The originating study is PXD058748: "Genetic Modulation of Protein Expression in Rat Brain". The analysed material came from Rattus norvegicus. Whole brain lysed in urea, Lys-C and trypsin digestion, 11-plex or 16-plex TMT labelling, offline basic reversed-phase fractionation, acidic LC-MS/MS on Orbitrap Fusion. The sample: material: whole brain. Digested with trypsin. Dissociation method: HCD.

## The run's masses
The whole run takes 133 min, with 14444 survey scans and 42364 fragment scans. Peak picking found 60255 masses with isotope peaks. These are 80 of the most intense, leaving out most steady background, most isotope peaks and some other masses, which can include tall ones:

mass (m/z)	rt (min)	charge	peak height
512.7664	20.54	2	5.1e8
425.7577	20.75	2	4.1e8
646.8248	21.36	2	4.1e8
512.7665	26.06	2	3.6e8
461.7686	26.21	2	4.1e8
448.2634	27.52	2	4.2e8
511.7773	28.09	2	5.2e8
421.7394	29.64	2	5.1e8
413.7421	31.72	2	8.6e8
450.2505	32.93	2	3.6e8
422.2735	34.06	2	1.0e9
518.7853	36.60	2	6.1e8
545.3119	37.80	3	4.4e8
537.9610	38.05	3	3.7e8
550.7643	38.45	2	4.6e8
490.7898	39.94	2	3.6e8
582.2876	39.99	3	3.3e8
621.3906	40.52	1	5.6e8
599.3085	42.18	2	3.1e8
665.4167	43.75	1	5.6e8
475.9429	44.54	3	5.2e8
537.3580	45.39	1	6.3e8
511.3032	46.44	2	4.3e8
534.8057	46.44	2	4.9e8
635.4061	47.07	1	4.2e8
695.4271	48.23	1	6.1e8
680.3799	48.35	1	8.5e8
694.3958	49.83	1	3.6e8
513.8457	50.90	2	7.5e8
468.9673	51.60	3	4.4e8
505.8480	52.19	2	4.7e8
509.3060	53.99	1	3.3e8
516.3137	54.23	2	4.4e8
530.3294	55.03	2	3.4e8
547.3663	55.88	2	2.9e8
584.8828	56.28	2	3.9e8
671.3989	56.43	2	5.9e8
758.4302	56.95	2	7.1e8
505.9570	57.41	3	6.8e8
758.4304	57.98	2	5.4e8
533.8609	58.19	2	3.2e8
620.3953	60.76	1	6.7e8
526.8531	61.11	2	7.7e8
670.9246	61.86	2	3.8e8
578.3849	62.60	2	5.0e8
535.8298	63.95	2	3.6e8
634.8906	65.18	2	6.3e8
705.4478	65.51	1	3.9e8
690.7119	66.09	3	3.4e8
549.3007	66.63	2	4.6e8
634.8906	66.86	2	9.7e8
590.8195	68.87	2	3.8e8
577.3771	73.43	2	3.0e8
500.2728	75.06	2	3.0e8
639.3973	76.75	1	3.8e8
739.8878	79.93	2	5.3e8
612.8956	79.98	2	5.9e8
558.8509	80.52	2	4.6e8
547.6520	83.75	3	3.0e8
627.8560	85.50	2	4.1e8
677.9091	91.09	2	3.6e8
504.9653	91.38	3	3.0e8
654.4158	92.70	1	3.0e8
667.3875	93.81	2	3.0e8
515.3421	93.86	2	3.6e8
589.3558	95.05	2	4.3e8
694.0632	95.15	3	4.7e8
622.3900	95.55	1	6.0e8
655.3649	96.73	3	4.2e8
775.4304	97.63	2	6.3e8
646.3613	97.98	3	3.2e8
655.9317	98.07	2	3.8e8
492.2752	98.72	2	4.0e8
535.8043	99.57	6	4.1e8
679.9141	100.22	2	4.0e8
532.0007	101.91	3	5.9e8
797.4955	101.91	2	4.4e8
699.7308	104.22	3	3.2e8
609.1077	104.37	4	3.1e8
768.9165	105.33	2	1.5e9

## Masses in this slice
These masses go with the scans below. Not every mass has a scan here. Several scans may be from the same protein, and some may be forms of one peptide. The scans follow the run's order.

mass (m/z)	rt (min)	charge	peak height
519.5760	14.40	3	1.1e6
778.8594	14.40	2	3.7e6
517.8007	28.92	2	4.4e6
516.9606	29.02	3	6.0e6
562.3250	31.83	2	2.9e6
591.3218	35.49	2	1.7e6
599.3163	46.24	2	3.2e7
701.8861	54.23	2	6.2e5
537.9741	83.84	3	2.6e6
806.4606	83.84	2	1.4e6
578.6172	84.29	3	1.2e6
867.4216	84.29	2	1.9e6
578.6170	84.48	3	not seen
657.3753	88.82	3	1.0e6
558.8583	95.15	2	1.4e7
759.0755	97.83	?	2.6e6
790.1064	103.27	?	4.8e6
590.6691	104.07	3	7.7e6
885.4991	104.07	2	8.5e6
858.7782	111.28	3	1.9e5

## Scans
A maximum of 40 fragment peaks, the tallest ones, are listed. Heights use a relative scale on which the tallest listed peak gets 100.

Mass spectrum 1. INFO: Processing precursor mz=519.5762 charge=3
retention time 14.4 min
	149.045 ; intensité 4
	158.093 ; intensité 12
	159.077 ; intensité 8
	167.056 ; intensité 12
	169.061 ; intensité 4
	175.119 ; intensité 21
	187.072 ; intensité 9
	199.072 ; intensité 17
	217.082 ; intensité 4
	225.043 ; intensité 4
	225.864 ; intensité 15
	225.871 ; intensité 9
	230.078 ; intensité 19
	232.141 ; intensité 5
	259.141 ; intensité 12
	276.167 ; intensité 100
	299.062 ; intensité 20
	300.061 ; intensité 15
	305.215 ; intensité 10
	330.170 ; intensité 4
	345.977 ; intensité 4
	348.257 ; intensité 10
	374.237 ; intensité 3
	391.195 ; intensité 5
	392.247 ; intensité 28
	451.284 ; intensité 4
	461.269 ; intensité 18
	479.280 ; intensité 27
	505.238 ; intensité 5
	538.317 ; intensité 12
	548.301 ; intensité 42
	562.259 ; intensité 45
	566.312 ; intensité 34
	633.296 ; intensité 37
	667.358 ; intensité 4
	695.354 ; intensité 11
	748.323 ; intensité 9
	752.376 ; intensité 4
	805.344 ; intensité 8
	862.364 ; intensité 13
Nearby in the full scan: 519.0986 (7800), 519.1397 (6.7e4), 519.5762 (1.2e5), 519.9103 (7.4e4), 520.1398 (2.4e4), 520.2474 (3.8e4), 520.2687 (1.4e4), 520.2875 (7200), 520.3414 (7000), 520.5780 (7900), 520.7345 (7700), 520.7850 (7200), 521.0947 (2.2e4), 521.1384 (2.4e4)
Candidates, best first:
* (+304.21)-SSSEGGDAGNDTR, 99%
From: Hepatoma-derived growth factor-related protein 3 (Hdgfl3, Q923W4)
Ions assigned: y1-NH3 158.093; int. EG-CO 159.077; int. EG-H2O 169.061; y1 175.119; int. EG 187.072; int. SE-H2O 199.072; int. SE 217.082; int. ND 230.078; y2-NH3 259.141; y2 276.167; intact tag 305.215; y3 391.195; b1 392.247; a2 451.284; b2-H2O 461.269; b2 479.280; y4 505.238; a3 538.317; b3-H2O 548.301; y5 562.259; b3 566.312; y6 633.296; a4 667.358; b4 695.354; y7 748.323; b5 752.376; y8 805.344; y9 862.364

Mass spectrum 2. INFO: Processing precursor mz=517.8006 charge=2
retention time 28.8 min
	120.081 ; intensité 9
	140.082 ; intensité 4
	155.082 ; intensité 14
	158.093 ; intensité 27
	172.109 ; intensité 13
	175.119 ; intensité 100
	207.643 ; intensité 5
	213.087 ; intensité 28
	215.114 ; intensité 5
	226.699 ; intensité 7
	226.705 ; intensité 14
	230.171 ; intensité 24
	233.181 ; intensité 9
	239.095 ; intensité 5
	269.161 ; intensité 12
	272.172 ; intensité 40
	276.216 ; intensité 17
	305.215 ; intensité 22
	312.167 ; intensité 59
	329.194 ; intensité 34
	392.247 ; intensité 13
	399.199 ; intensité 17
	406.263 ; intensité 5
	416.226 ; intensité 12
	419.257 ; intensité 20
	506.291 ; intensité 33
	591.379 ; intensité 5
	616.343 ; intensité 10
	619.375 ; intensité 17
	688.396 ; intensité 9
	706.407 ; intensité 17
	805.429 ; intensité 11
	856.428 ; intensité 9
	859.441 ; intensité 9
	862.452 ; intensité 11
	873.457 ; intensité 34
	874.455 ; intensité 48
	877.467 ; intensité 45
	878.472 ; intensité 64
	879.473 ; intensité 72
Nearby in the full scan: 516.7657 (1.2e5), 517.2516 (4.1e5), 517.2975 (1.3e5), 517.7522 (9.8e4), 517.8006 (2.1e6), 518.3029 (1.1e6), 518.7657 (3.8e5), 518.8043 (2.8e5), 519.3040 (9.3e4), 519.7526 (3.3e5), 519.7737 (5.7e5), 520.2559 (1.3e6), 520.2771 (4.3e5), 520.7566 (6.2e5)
Candidates, best first:
* (+304.21)-NSISPGR, 95%
From: Adenomatous polyposis coli protein (Apc, P70478)
Ions assigned: int. PG 155.082; y1-NH3 158.093; y1 175.119; y2-NH3 215.114; intact tag 305.215; y3-NH3 312.167; y3 329.194; y4-NH3 399.199; y4 416.226; b1 419.257; b2 506.291; a3 591.379; y6 616.343; b3 619.375; b4-H2O 688.396; b4 706.407

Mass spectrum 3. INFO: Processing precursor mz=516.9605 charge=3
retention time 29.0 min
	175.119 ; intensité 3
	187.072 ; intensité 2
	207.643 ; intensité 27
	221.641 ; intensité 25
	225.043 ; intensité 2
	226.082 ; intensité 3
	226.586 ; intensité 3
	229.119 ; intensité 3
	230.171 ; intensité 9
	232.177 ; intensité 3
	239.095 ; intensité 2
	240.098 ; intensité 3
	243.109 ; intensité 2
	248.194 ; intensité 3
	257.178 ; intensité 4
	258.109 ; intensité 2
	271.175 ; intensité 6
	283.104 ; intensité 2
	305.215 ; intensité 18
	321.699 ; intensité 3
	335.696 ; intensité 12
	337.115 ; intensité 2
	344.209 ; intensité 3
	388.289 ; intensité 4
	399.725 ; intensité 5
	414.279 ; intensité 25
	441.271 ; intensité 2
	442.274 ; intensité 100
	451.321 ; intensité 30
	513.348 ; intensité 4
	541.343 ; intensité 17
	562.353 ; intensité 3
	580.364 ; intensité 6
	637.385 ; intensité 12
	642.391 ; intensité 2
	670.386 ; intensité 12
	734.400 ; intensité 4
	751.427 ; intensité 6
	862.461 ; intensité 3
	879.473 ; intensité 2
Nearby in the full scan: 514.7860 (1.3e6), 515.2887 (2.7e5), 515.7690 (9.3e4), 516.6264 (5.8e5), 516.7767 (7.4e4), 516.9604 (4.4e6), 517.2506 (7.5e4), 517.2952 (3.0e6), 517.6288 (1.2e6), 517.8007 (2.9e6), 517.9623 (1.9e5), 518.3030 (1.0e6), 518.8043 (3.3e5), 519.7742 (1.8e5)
Candidates, best first:
* (+304.21)-HVEQNGEK(+304.21), 99%
From: Sorting nexin-27 (Snx27, Q8K4V4)
Ions assigned: int. GE 187.072; b1^2 221.641; int. VE 229.119; int. EQ-H2O 240.098; int. QN 243.109; int. EQ 258.109; b2^2 271.175; intact tag 305.215; b3^2 335.696; b4^2 399.725; a1 414.279; b1 442.274; y1 451.321; a2 513.348; b2 541.343; y2-H2O 562.353; y2 580.364; y3 637.385; a3 642.391; b3 670.386; y4-NH3 734.400; y4 751.427; y5-NH3 862.461

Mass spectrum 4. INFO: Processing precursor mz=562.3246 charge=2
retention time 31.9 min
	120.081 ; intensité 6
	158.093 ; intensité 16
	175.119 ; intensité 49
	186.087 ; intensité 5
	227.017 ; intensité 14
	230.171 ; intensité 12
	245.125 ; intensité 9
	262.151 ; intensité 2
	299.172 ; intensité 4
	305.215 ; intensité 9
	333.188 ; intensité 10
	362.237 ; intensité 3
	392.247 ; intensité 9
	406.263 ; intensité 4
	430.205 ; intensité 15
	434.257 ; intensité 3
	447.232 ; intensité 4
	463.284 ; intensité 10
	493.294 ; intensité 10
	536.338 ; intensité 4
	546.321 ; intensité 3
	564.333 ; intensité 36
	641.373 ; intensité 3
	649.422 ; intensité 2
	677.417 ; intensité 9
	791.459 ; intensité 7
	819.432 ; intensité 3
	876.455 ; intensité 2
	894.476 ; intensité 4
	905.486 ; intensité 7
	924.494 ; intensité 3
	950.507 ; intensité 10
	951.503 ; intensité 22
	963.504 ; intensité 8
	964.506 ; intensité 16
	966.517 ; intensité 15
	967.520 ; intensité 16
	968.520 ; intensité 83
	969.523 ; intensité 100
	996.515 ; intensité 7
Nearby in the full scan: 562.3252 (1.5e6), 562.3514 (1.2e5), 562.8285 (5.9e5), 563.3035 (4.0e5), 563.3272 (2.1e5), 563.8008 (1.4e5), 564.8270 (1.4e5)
Candidates, best first:
* (+304.21)-STAINASR, 99%
From: Ral GTPase-activating protein subunit alpha-1 (Ralgapa1, O55007)
Ions assigned: y1-NH3 158.093; y1 175.119; y2-NH3 245.125; y2 262.151; int. AIN 299.172; intact tag 305.215; y3 333.188; b1 392.247; y4-NH3 430.205; y4 447.232; b2 493.294; a3 536.338; b3-H2O 546.321; b3 564.333; a4 649.422; b4 677.417; b5 791.459

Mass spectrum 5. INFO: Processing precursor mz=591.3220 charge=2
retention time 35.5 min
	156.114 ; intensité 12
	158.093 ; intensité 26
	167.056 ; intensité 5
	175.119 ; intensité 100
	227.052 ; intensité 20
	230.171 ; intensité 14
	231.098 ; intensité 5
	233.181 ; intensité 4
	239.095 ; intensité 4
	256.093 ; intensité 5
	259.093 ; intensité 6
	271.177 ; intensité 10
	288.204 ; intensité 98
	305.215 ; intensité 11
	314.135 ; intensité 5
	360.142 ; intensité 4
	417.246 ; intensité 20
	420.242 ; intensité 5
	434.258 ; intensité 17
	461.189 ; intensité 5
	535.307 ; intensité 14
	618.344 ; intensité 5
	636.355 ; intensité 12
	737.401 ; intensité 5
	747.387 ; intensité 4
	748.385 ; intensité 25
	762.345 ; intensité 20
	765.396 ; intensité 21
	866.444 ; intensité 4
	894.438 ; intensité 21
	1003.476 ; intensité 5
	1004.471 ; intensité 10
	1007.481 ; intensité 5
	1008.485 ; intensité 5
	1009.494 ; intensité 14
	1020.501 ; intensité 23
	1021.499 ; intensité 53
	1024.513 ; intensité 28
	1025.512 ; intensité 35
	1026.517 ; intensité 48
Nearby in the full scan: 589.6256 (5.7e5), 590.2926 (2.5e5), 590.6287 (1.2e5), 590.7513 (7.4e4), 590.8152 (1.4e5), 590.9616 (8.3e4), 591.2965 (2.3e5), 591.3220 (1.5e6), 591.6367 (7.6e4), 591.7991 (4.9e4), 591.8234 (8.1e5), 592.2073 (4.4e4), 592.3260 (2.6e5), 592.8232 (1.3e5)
Candidates, best first:
* (+304.21)-ETTEEIR, 99%
From: Dehydrogenase/reductase 3 (Dhrs3, A0ABZ3NNF2)
Ions assigned: y1-NH3 158.093; y1 175.119; int. TE 231.098; int. EE 259.093; y2-NH3 271.177; y2 288.204; intact tag 305.215; int. TEE 360.142; y3 417.246; b1 434.258; int. TTEE 461.189; b2 535.307; b3-H2O 618.344; b3 636.355; a4 737.401; b4-H2O 747.387; y6 748.385; b4 765.396; a5 866.444; b5 894.438

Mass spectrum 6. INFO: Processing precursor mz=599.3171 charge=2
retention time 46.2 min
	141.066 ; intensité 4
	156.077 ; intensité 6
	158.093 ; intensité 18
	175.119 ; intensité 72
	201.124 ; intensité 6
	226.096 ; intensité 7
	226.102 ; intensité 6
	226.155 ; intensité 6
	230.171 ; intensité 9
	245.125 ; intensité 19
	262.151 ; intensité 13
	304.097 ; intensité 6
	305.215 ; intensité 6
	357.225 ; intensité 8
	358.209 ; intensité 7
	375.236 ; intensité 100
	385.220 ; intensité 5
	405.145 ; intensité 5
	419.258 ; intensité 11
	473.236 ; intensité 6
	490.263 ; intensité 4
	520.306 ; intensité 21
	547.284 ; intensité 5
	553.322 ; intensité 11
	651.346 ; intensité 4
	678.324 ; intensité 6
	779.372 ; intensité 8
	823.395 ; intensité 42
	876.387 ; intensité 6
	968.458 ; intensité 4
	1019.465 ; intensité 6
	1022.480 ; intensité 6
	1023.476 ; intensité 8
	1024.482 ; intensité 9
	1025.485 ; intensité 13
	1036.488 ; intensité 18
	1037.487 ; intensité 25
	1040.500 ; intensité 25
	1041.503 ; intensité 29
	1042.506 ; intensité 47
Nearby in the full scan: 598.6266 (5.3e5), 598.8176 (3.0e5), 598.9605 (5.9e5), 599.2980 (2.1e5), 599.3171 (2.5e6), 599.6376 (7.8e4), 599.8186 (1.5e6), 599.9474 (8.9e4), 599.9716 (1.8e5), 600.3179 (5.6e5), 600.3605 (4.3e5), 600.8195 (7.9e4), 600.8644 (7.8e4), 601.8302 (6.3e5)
Candidates, best first:
* (+304.21)-NTMGDLSR, 99%
From: Neuronal pentraxin-1 (Nptx1, P47971)
Ions assigned: y1-NH3 158.093; y1 175.119; int. LS 201.124; y2-NH3 245.125; y2 262.151; int. MGD 304.097; intact tag 305.215; y3-H2O 357.225; y3-NH3 358.209; y3 375.236; int. TMGD 405.145; b1 419.258; y4-NH3 473.236; y4 490.263; b2 520.306; y5 547.284; b3 651.346; y6 678.324; y7 779.372; b5 823.395

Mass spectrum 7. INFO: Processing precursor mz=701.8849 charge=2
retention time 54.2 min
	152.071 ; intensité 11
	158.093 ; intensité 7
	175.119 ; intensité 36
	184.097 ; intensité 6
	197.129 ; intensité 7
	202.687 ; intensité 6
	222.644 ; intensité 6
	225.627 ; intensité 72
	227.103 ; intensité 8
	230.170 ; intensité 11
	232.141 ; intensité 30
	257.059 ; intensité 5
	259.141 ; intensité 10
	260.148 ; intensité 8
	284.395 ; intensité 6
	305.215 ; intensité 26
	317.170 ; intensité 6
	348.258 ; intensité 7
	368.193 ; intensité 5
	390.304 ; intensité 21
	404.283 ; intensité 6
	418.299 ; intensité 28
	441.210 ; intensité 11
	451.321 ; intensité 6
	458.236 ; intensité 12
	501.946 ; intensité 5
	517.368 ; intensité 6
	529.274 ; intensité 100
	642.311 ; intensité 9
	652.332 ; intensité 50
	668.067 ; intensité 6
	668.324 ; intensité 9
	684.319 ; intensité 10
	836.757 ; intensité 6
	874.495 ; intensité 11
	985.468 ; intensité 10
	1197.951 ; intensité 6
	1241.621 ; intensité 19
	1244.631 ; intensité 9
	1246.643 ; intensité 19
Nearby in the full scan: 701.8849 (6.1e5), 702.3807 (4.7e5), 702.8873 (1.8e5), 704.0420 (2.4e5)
Candidates, best first:
* (+304.21)-IVGGQDAPEGR, 80%
From: Serine protease 30 (Prss30, P83748), if the peptide is right
Ions assigned: y1-NH3 158.093; y1 175.119; int. PE 227.103; y2 232.141; intact tag 305.215; a1 390.304; b1 418.299; y4-NH3 441.210; y4 458.236; b2 517.368; y5 529.274; b6 874.495; y10 985.468

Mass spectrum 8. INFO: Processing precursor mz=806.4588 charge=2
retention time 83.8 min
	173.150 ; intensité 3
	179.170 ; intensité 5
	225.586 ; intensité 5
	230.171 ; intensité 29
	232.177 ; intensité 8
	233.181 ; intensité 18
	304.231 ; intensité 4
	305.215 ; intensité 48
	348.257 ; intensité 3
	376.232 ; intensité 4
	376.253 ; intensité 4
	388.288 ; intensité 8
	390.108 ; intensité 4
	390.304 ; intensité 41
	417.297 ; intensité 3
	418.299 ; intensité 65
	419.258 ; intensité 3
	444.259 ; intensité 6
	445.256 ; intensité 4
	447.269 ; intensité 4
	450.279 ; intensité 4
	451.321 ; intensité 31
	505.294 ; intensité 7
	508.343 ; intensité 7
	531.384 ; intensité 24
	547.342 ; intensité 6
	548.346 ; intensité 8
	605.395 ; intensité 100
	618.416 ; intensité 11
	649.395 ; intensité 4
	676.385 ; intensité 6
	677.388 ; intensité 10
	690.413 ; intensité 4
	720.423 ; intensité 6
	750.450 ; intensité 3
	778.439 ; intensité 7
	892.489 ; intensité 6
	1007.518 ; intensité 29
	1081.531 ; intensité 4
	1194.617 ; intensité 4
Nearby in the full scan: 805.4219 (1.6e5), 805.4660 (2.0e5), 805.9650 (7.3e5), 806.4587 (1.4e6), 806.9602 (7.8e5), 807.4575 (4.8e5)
Candidates, best first:
* (+304.21)-ILSC(+57.02)NDPGK(+304.21), 99%
From: TBC1 domain family member 24 (Tbc1d24, A0A0G2K5B0)
Ions assigned: intact tag 305.215; int. C(+57.02)ND 390.108; a1 390.304; b1 418.299; y1 451.321; y2 508.343; b2 531.384; y3 605.395; b3 618.416; y4 720.423; a4 750.450; b4 778.439; b5 892.489; b6 1007.518; y7 1081.531; y8 1194.617

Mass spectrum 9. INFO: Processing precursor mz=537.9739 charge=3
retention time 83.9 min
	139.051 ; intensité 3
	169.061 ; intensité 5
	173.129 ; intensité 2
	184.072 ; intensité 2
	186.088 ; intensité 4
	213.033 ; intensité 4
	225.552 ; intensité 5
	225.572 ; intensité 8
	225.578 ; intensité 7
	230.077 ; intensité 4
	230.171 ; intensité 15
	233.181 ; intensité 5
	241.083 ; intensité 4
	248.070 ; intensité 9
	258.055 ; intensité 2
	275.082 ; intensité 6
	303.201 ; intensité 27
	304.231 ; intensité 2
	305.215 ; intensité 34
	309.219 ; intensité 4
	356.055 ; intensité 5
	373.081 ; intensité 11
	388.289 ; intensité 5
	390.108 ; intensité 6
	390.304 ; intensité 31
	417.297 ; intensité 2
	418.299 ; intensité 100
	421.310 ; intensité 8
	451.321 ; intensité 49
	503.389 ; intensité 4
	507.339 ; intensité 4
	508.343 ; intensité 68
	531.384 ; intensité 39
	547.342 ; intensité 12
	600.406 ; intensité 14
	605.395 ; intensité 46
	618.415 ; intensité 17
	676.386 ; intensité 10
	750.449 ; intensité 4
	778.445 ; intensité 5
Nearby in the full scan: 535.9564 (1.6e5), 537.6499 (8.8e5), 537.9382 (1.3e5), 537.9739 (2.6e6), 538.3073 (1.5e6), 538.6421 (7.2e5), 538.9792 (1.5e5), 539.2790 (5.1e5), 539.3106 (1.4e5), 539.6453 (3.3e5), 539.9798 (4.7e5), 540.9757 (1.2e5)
Same neutral mass as scan 8, in a different charge state and at about the same time. Shared peaks include that scan's b1, b2, b3, b4, y1, y2 and y3.
Candidates, best first:
* (+304.21)-ILSC(+57.02)NDPGK(+304.21), 99%
From: TBC1 domain family member 24 (Tbc1d24, A0A0G2K5B0)
Ions assigned: int. ND 230.077; int. SC(+57.02) 248.070; int. C(+57.02)N 275.082; y3^2 303.201; intact tag 305.215; int. C(+57.02)ND 390.108; a1 390.304; b1 418.299; y1 451.321; a2 503.389; y2 508.343; b2 531.384; b3-H2O 600.406; y3 605.395; b3 618.415; a4 750.449; b4 778.445

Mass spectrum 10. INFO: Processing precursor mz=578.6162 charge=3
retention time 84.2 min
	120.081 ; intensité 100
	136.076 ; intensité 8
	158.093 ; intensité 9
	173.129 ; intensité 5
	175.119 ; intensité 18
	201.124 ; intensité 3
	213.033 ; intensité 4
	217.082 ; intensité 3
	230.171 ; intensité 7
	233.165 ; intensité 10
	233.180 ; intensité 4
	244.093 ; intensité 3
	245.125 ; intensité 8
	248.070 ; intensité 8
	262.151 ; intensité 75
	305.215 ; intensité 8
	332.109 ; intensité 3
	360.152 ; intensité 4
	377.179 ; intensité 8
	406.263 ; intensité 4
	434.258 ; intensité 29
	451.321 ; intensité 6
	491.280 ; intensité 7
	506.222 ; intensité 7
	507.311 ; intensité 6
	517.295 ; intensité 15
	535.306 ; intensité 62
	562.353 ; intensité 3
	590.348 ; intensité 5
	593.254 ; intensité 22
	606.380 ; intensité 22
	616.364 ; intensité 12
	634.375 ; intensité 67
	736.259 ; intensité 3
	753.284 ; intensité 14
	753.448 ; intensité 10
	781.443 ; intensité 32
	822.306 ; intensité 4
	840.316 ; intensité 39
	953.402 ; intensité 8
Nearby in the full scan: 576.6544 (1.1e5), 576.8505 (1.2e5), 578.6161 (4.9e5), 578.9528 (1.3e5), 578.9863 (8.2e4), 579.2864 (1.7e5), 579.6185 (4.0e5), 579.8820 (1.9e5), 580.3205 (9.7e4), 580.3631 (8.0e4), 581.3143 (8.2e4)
Candidates, best first:
* (+304.21)-ETVFLSC(+57.02)SEDSR, 99%
From: Methylosome protein WDR77 (Wdr77, Q4QR85)
Ions assigned: immonium F 120.081; y1-NH3 158.093; int. TV-CO 173.129; y1 175.119; int. TV 201.124; int. SE 217.082; y2-NH3 245.125; int. SC(+57.02) 248.070; y2 262.151; intact tag 305.215; int. SED 332.109; y3-NH3 360.152; y3 377.179; a1 406.263; b1 434.258; y4 506.222; a2 507.311; b2-H2O 517.295; b2 535.306; y5 593.254; a3 606.380; b3-H2O 616.364; b3 634.375; y6-NH3 736.259; y6 753.284; a4 753.448; b4 781.443; y7-H2O 822.306; y7 840.316; y8 953.402

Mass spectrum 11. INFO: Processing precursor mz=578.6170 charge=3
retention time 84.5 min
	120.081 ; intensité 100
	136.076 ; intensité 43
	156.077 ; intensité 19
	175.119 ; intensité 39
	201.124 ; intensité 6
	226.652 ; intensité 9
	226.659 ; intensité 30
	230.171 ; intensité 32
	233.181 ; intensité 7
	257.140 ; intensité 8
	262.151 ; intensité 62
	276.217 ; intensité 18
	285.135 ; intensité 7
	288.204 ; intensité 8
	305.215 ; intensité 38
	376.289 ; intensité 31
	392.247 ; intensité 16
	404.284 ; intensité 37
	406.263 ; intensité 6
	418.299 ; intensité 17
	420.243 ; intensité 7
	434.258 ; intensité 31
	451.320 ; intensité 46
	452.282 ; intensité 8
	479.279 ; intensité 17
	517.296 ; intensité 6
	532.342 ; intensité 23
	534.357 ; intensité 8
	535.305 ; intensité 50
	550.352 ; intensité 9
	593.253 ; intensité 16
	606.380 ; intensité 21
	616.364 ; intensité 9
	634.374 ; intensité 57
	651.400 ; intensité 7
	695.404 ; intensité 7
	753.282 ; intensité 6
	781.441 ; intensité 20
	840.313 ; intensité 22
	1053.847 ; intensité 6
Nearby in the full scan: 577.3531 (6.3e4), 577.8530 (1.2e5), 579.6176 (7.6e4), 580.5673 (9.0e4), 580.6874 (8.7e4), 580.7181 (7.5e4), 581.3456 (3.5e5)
Same precursor as scan 10 and at about the same time. Recurring here: scan 10's b2, b3, b4, y1, y2, y5, y6 and y7.
Candidates, best first:
* (+304.21)-ETVFLSC(+57.02)SEDSR, 99%
From: Methylosome protein WDR77 (Wdr77, Q4QR85)
Ions assigned: immonium F 120.081; y1 175.119; int. TV 201.124; y2 262.151; intact tag 305.215; a1 406.263; b1 434.258; b2-H2O 517.296; b2 535.305; y5 593.253; a3 606.380; b3-H2O 616.364; b3 634.374; y6 753.282; b4 781.441; y7 840.313

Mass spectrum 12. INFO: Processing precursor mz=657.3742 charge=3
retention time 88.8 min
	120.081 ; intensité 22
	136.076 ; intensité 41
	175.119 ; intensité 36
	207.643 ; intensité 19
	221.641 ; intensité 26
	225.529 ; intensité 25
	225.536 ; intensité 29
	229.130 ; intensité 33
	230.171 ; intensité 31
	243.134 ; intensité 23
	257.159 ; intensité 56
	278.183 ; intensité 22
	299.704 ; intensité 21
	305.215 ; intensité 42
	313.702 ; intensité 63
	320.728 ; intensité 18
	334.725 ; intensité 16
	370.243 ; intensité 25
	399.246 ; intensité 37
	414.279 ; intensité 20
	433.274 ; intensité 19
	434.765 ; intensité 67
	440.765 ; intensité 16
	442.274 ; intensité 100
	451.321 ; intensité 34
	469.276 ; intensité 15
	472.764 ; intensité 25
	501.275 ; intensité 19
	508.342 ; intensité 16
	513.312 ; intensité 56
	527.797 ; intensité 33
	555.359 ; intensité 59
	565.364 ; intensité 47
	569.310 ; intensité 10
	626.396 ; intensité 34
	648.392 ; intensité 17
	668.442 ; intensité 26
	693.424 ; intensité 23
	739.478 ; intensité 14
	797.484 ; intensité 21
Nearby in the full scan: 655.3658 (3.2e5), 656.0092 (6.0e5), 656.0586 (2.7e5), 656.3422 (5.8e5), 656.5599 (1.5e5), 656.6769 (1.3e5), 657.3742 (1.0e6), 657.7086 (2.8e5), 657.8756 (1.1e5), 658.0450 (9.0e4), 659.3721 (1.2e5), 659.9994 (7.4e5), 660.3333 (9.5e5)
Candidates, best first:
* (+304.21)-HLIEM(+15.99)GYLQGGK(+304.21), 99%
From: N-acylneuraminate cytidylyltransferase (Cmas, P69060)
Ions assigned: immonium Y 136.076; b1^2 221.641; int. IE 243.134; b2^2 278.183; intact tag 305.215; b3^2 334.725; b4^2 399.246; a1 414.279; b1 442.274; y1 451.321; b5^2 472.764; b6^2 501.275; y2 508.342; b2 555.359; y3 565.364; b3 668.442; y4 693.424; b4 797.484

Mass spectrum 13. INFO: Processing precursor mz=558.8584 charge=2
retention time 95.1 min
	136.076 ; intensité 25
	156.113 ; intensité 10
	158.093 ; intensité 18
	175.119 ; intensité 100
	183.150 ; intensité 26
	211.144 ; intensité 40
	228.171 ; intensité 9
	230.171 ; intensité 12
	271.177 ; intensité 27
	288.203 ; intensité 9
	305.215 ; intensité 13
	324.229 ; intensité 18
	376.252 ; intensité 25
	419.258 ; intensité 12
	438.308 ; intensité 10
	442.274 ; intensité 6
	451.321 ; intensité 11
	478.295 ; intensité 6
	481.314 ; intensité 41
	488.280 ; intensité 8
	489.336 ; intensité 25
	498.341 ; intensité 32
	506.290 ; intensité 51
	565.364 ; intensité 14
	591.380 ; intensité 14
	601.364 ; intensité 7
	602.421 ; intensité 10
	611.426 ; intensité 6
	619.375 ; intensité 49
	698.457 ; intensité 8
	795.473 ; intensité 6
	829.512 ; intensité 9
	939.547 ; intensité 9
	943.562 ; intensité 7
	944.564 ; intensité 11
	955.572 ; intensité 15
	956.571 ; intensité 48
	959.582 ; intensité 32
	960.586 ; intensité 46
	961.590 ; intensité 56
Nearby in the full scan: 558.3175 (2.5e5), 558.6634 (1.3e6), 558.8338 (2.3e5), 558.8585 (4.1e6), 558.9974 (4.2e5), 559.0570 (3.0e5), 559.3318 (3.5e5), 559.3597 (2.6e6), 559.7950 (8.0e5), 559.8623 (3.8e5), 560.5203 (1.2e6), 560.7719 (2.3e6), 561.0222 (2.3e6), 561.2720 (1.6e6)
Candidates, best first:
* (+304.21)-GGSLPLLR, 80%
From: Intestinal cell kinase, isoform CRA_b (Ick, A6I1H9), if the peptide is right
Ions assigned: y1-NH3 158.093; y1 175.119; int. LP-CO 183.150; int. LP 211.144; y2-NH3 271.177; y2 288.203; intact tag 305.215; int. LPL 324.229; b2 419.258; a3 478.295; y4-NH3 481.314; b3-H2O 488.280; y4 498.341; b3 506.290; a4 591.380; b4-H2O 601.364; y5 611.426; b4 619.375; y6 698.457; b6 829.512

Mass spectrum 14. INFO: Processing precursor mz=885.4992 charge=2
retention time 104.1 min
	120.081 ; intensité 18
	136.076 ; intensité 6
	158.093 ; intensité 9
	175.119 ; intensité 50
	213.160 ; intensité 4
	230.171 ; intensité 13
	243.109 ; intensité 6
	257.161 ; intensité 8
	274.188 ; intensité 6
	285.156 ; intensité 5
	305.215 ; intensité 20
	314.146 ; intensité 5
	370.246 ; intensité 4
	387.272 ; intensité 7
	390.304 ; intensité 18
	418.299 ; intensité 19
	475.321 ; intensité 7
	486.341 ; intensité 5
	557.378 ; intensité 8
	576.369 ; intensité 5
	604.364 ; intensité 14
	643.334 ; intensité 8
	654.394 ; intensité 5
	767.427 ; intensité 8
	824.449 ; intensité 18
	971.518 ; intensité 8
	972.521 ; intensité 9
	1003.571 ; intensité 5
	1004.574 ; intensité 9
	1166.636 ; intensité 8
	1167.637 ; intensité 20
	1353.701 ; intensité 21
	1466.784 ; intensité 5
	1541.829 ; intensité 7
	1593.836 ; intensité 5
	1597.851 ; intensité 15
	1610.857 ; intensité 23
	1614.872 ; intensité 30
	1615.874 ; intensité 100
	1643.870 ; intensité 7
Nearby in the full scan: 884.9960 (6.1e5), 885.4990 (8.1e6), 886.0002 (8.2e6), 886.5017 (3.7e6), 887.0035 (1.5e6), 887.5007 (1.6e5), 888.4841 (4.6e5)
Candidates, best first:
* (+304.21)-LGEYGFQNAVLVR, 99%
From: Albumin (Alb, P02770)
Ions assigned: immonium F 120.081; immonium Y 136.076; y1-NH3 158.093; y1 175.119; int. VL 213.160; int. QN 243.109; y2-NH3 257.161; y2 274.188; int. NAV 285.156; intact tag 305.215; int. QNA 314.146; y3-NH3 370.246; y3 387.272; a1 390.304; b1 418.299; b2 475.321; y4 486.341; y5 557.378; a3 576.369; b3 604.364; y6-NH3 654.394; b4 767.427; b5 824.449; b6 971.518; b6 M+1 972.521; y9 1003.571; y10 1166.636

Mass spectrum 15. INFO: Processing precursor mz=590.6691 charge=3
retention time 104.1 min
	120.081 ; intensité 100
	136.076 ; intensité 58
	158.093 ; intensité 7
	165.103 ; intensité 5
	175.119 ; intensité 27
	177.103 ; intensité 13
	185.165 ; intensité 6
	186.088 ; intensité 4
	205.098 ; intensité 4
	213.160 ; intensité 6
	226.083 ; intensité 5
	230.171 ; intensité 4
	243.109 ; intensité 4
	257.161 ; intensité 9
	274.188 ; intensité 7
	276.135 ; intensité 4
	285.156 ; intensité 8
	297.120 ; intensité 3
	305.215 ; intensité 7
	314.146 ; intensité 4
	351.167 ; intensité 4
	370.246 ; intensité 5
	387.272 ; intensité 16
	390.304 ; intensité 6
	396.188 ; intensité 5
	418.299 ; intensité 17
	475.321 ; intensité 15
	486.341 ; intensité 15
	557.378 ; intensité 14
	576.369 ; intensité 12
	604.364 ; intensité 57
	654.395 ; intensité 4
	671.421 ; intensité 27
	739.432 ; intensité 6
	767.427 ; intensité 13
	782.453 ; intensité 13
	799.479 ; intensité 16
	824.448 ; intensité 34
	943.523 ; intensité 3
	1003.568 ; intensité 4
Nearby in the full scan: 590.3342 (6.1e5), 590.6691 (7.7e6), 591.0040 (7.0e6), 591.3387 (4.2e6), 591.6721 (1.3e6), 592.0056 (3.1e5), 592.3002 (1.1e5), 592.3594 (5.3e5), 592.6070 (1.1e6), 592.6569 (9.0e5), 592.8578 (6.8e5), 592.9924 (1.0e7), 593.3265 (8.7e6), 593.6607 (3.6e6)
The same neutral mass as scan 14, in a different charge state and at about the same time. Recurring here: that scan's b4, b5, y1, y2, y3, y4, y5 and y9.
Candidates, best first:
* (+304.21)-LGEYGFQNAVLVR, 99%
From: Albumin (Alb, P02770)
Ions assigned: immonium F 120.081; immonium Y 136.076; y1-NH3 158.093; y1 175.119; int. GF-CO 177.103; int. VL-CO 185.165; int. NA 186.088; int. GF 205.098; int. VL 213.160; int. QN 243.109; y2-NH3 257.161; y2 274.188; int. FQ 276.135; int. NAV 285.156; intact tag 305.215; int. QNA 314.146; y3-NH3 370.246; y3 387.272; a1 390.304; b1 418.299; b2 475.321; y4 486.341; y5 557.378; a3 576.369; b3 604.364; y6-NH3 654.395; y6 671.421; a4 739.432; b4 767.427; y7-NH3 782.453; y7 799.479; b5 824.448; y9 1003.568

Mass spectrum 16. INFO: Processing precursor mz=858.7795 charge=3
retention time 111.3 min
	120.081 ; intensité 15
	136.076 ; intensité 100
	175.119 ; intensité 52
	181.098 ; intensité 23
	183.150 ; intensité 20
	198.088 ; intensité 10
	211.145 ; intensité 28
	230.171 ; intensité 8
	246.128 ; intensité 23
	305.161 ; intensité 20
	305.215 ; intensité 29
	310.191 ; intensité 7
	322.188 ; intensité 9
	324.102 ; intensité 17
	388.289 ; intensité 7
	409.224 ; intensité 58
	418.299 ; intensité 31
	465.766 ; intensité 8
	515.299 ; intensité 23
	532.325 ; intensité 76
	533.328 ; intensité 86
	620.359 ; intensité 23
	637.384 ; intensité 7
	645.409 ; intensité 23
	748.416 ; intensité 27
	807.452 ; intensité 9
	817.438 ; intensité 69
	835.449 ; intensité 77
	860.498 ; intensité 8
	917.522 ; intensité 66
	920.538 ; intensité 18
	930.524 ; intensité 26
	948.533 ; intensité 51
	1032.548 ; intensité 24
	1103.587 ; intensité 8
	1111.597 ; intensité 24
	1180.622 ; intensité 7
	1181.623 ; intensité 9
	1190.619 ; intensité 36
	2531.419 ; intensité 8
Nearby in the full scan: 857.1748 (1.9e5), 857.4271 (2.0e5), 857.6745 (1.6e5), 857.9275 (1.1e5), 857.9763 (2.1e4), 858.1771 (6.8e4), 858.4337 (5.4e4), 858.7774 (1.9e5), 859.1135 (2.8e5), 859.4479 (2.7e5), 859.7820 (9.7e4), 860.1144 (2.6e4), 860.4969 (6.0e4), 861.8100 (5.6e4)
Candidates, best first:
* (+304.21)-LDSQSLYC(+57.02)ISADGSQLPLFR, 99%
From: NT-3 growth factor receptor (Ntrk3, Q03351)
Ions assigned: immonium F 120.081; immonium Y 136.076; y1 175.119; int. LP-CO 183.150; int. LP 211.145; y2-NH3 305.161; intact tag 305.215; y2 322.188; int. YC(+57.02) 324.102; b1 418.299; y4-NH3 515.299; y4 532.325; b2 533.328; b3 620.359; y5 645.409; b4 748.416; a5 807.452; b5-H2O 817.438; b5 835.449; y7 860.498; y8 917.522; a6 920.538; b6-H2O 930.524; b6 948.533; y9 1032.548; y10 1103.587; b7 1111.597; y11 1190.619

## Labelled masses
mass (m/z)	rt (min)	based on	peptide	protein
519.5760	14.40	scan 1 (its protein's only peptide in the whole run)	(+304.21)-SSSEGGDAGNDTR	Hdgfl3 (rests on one peptide)
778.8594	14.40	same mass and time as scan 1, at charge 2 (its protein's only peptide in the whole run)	(+304.21)-SSSEGGDAGNDTR	Hdgfl3 (rests on one peptide)
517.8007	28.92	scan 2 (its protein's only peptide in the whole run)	(+304.21)-NSISPGR	Apc (rests on one peptide)
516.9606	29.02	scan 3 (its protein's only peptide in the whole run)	(+304.21)-HVEQNGEK(+304.21)	Snx27 (rests on one peptide)
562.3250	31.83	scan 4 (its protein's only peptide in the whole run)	(+304.21)-STAINASR	Ralgapa1 (rests on one peptide)
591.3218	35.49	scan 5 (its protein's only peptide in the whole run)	(+304.21)-ETTEEIR	Dhrs3 (rests on one peptide)
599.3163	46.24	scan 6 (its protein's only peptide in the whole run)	(+304.21)-NTMGDLSR	Nptx1 (rests on one peptide)
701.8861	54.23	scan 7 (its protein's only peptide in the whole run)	(+304.21)-IVGGQDAPEGR (uncertain)	Prss30, if the peptide is right (rests on one peptide)
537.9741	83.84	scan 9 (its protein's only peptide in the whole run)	(+304.21)-ILSC(+57.02)NDPGK(+304.21)	Tbc1d24 (rests on one peptide)
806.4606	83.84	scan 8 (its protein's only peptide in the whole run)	(+304.21)-ILSC(+57.02)NDPGK(+304.21)	Tbc1d24 (rests on one peptide)
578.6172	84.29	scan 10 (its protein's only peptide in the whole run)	(+304.21)-ETVFLSC(+57.02)SEDSR	Wdr77 (rests on one peptide)
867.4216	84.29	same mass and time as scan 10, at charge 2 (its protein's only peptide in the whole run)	(+304.21)-ETVFLSC(+57.02)SEDSR	Wdr77 (rests on one peptide)
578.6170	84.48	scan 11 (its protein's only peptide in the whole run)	(+304.21)-ETVFLSC(+57.02)SEDSR	Wdr77 (rests on one peptide)
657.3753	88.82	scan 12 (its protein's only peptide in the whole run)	(+304.21)-HLIEM(+15.99)GYLQGGK(+304.21)	Cmas (rests on one peptide)
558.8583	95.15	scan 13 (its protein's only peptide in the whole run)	(+304.21)-GGSLPLLR (uncertain)	Ick, if the peptide is right (rests on one peptide)
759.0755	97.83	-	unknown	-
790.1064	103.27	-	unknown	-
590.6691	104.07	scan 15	(+304.21)-LGEYGFQNAVLVR	Alb
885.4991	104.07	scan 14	(+304.21)-LGEYGFQNAVLVR	Alb
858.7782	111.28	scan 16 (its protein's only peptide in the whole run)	(+304.21)-LDSQSLYC(+57.02)ISADGSQLPLFR	Ntrk3 (rests on one peptide)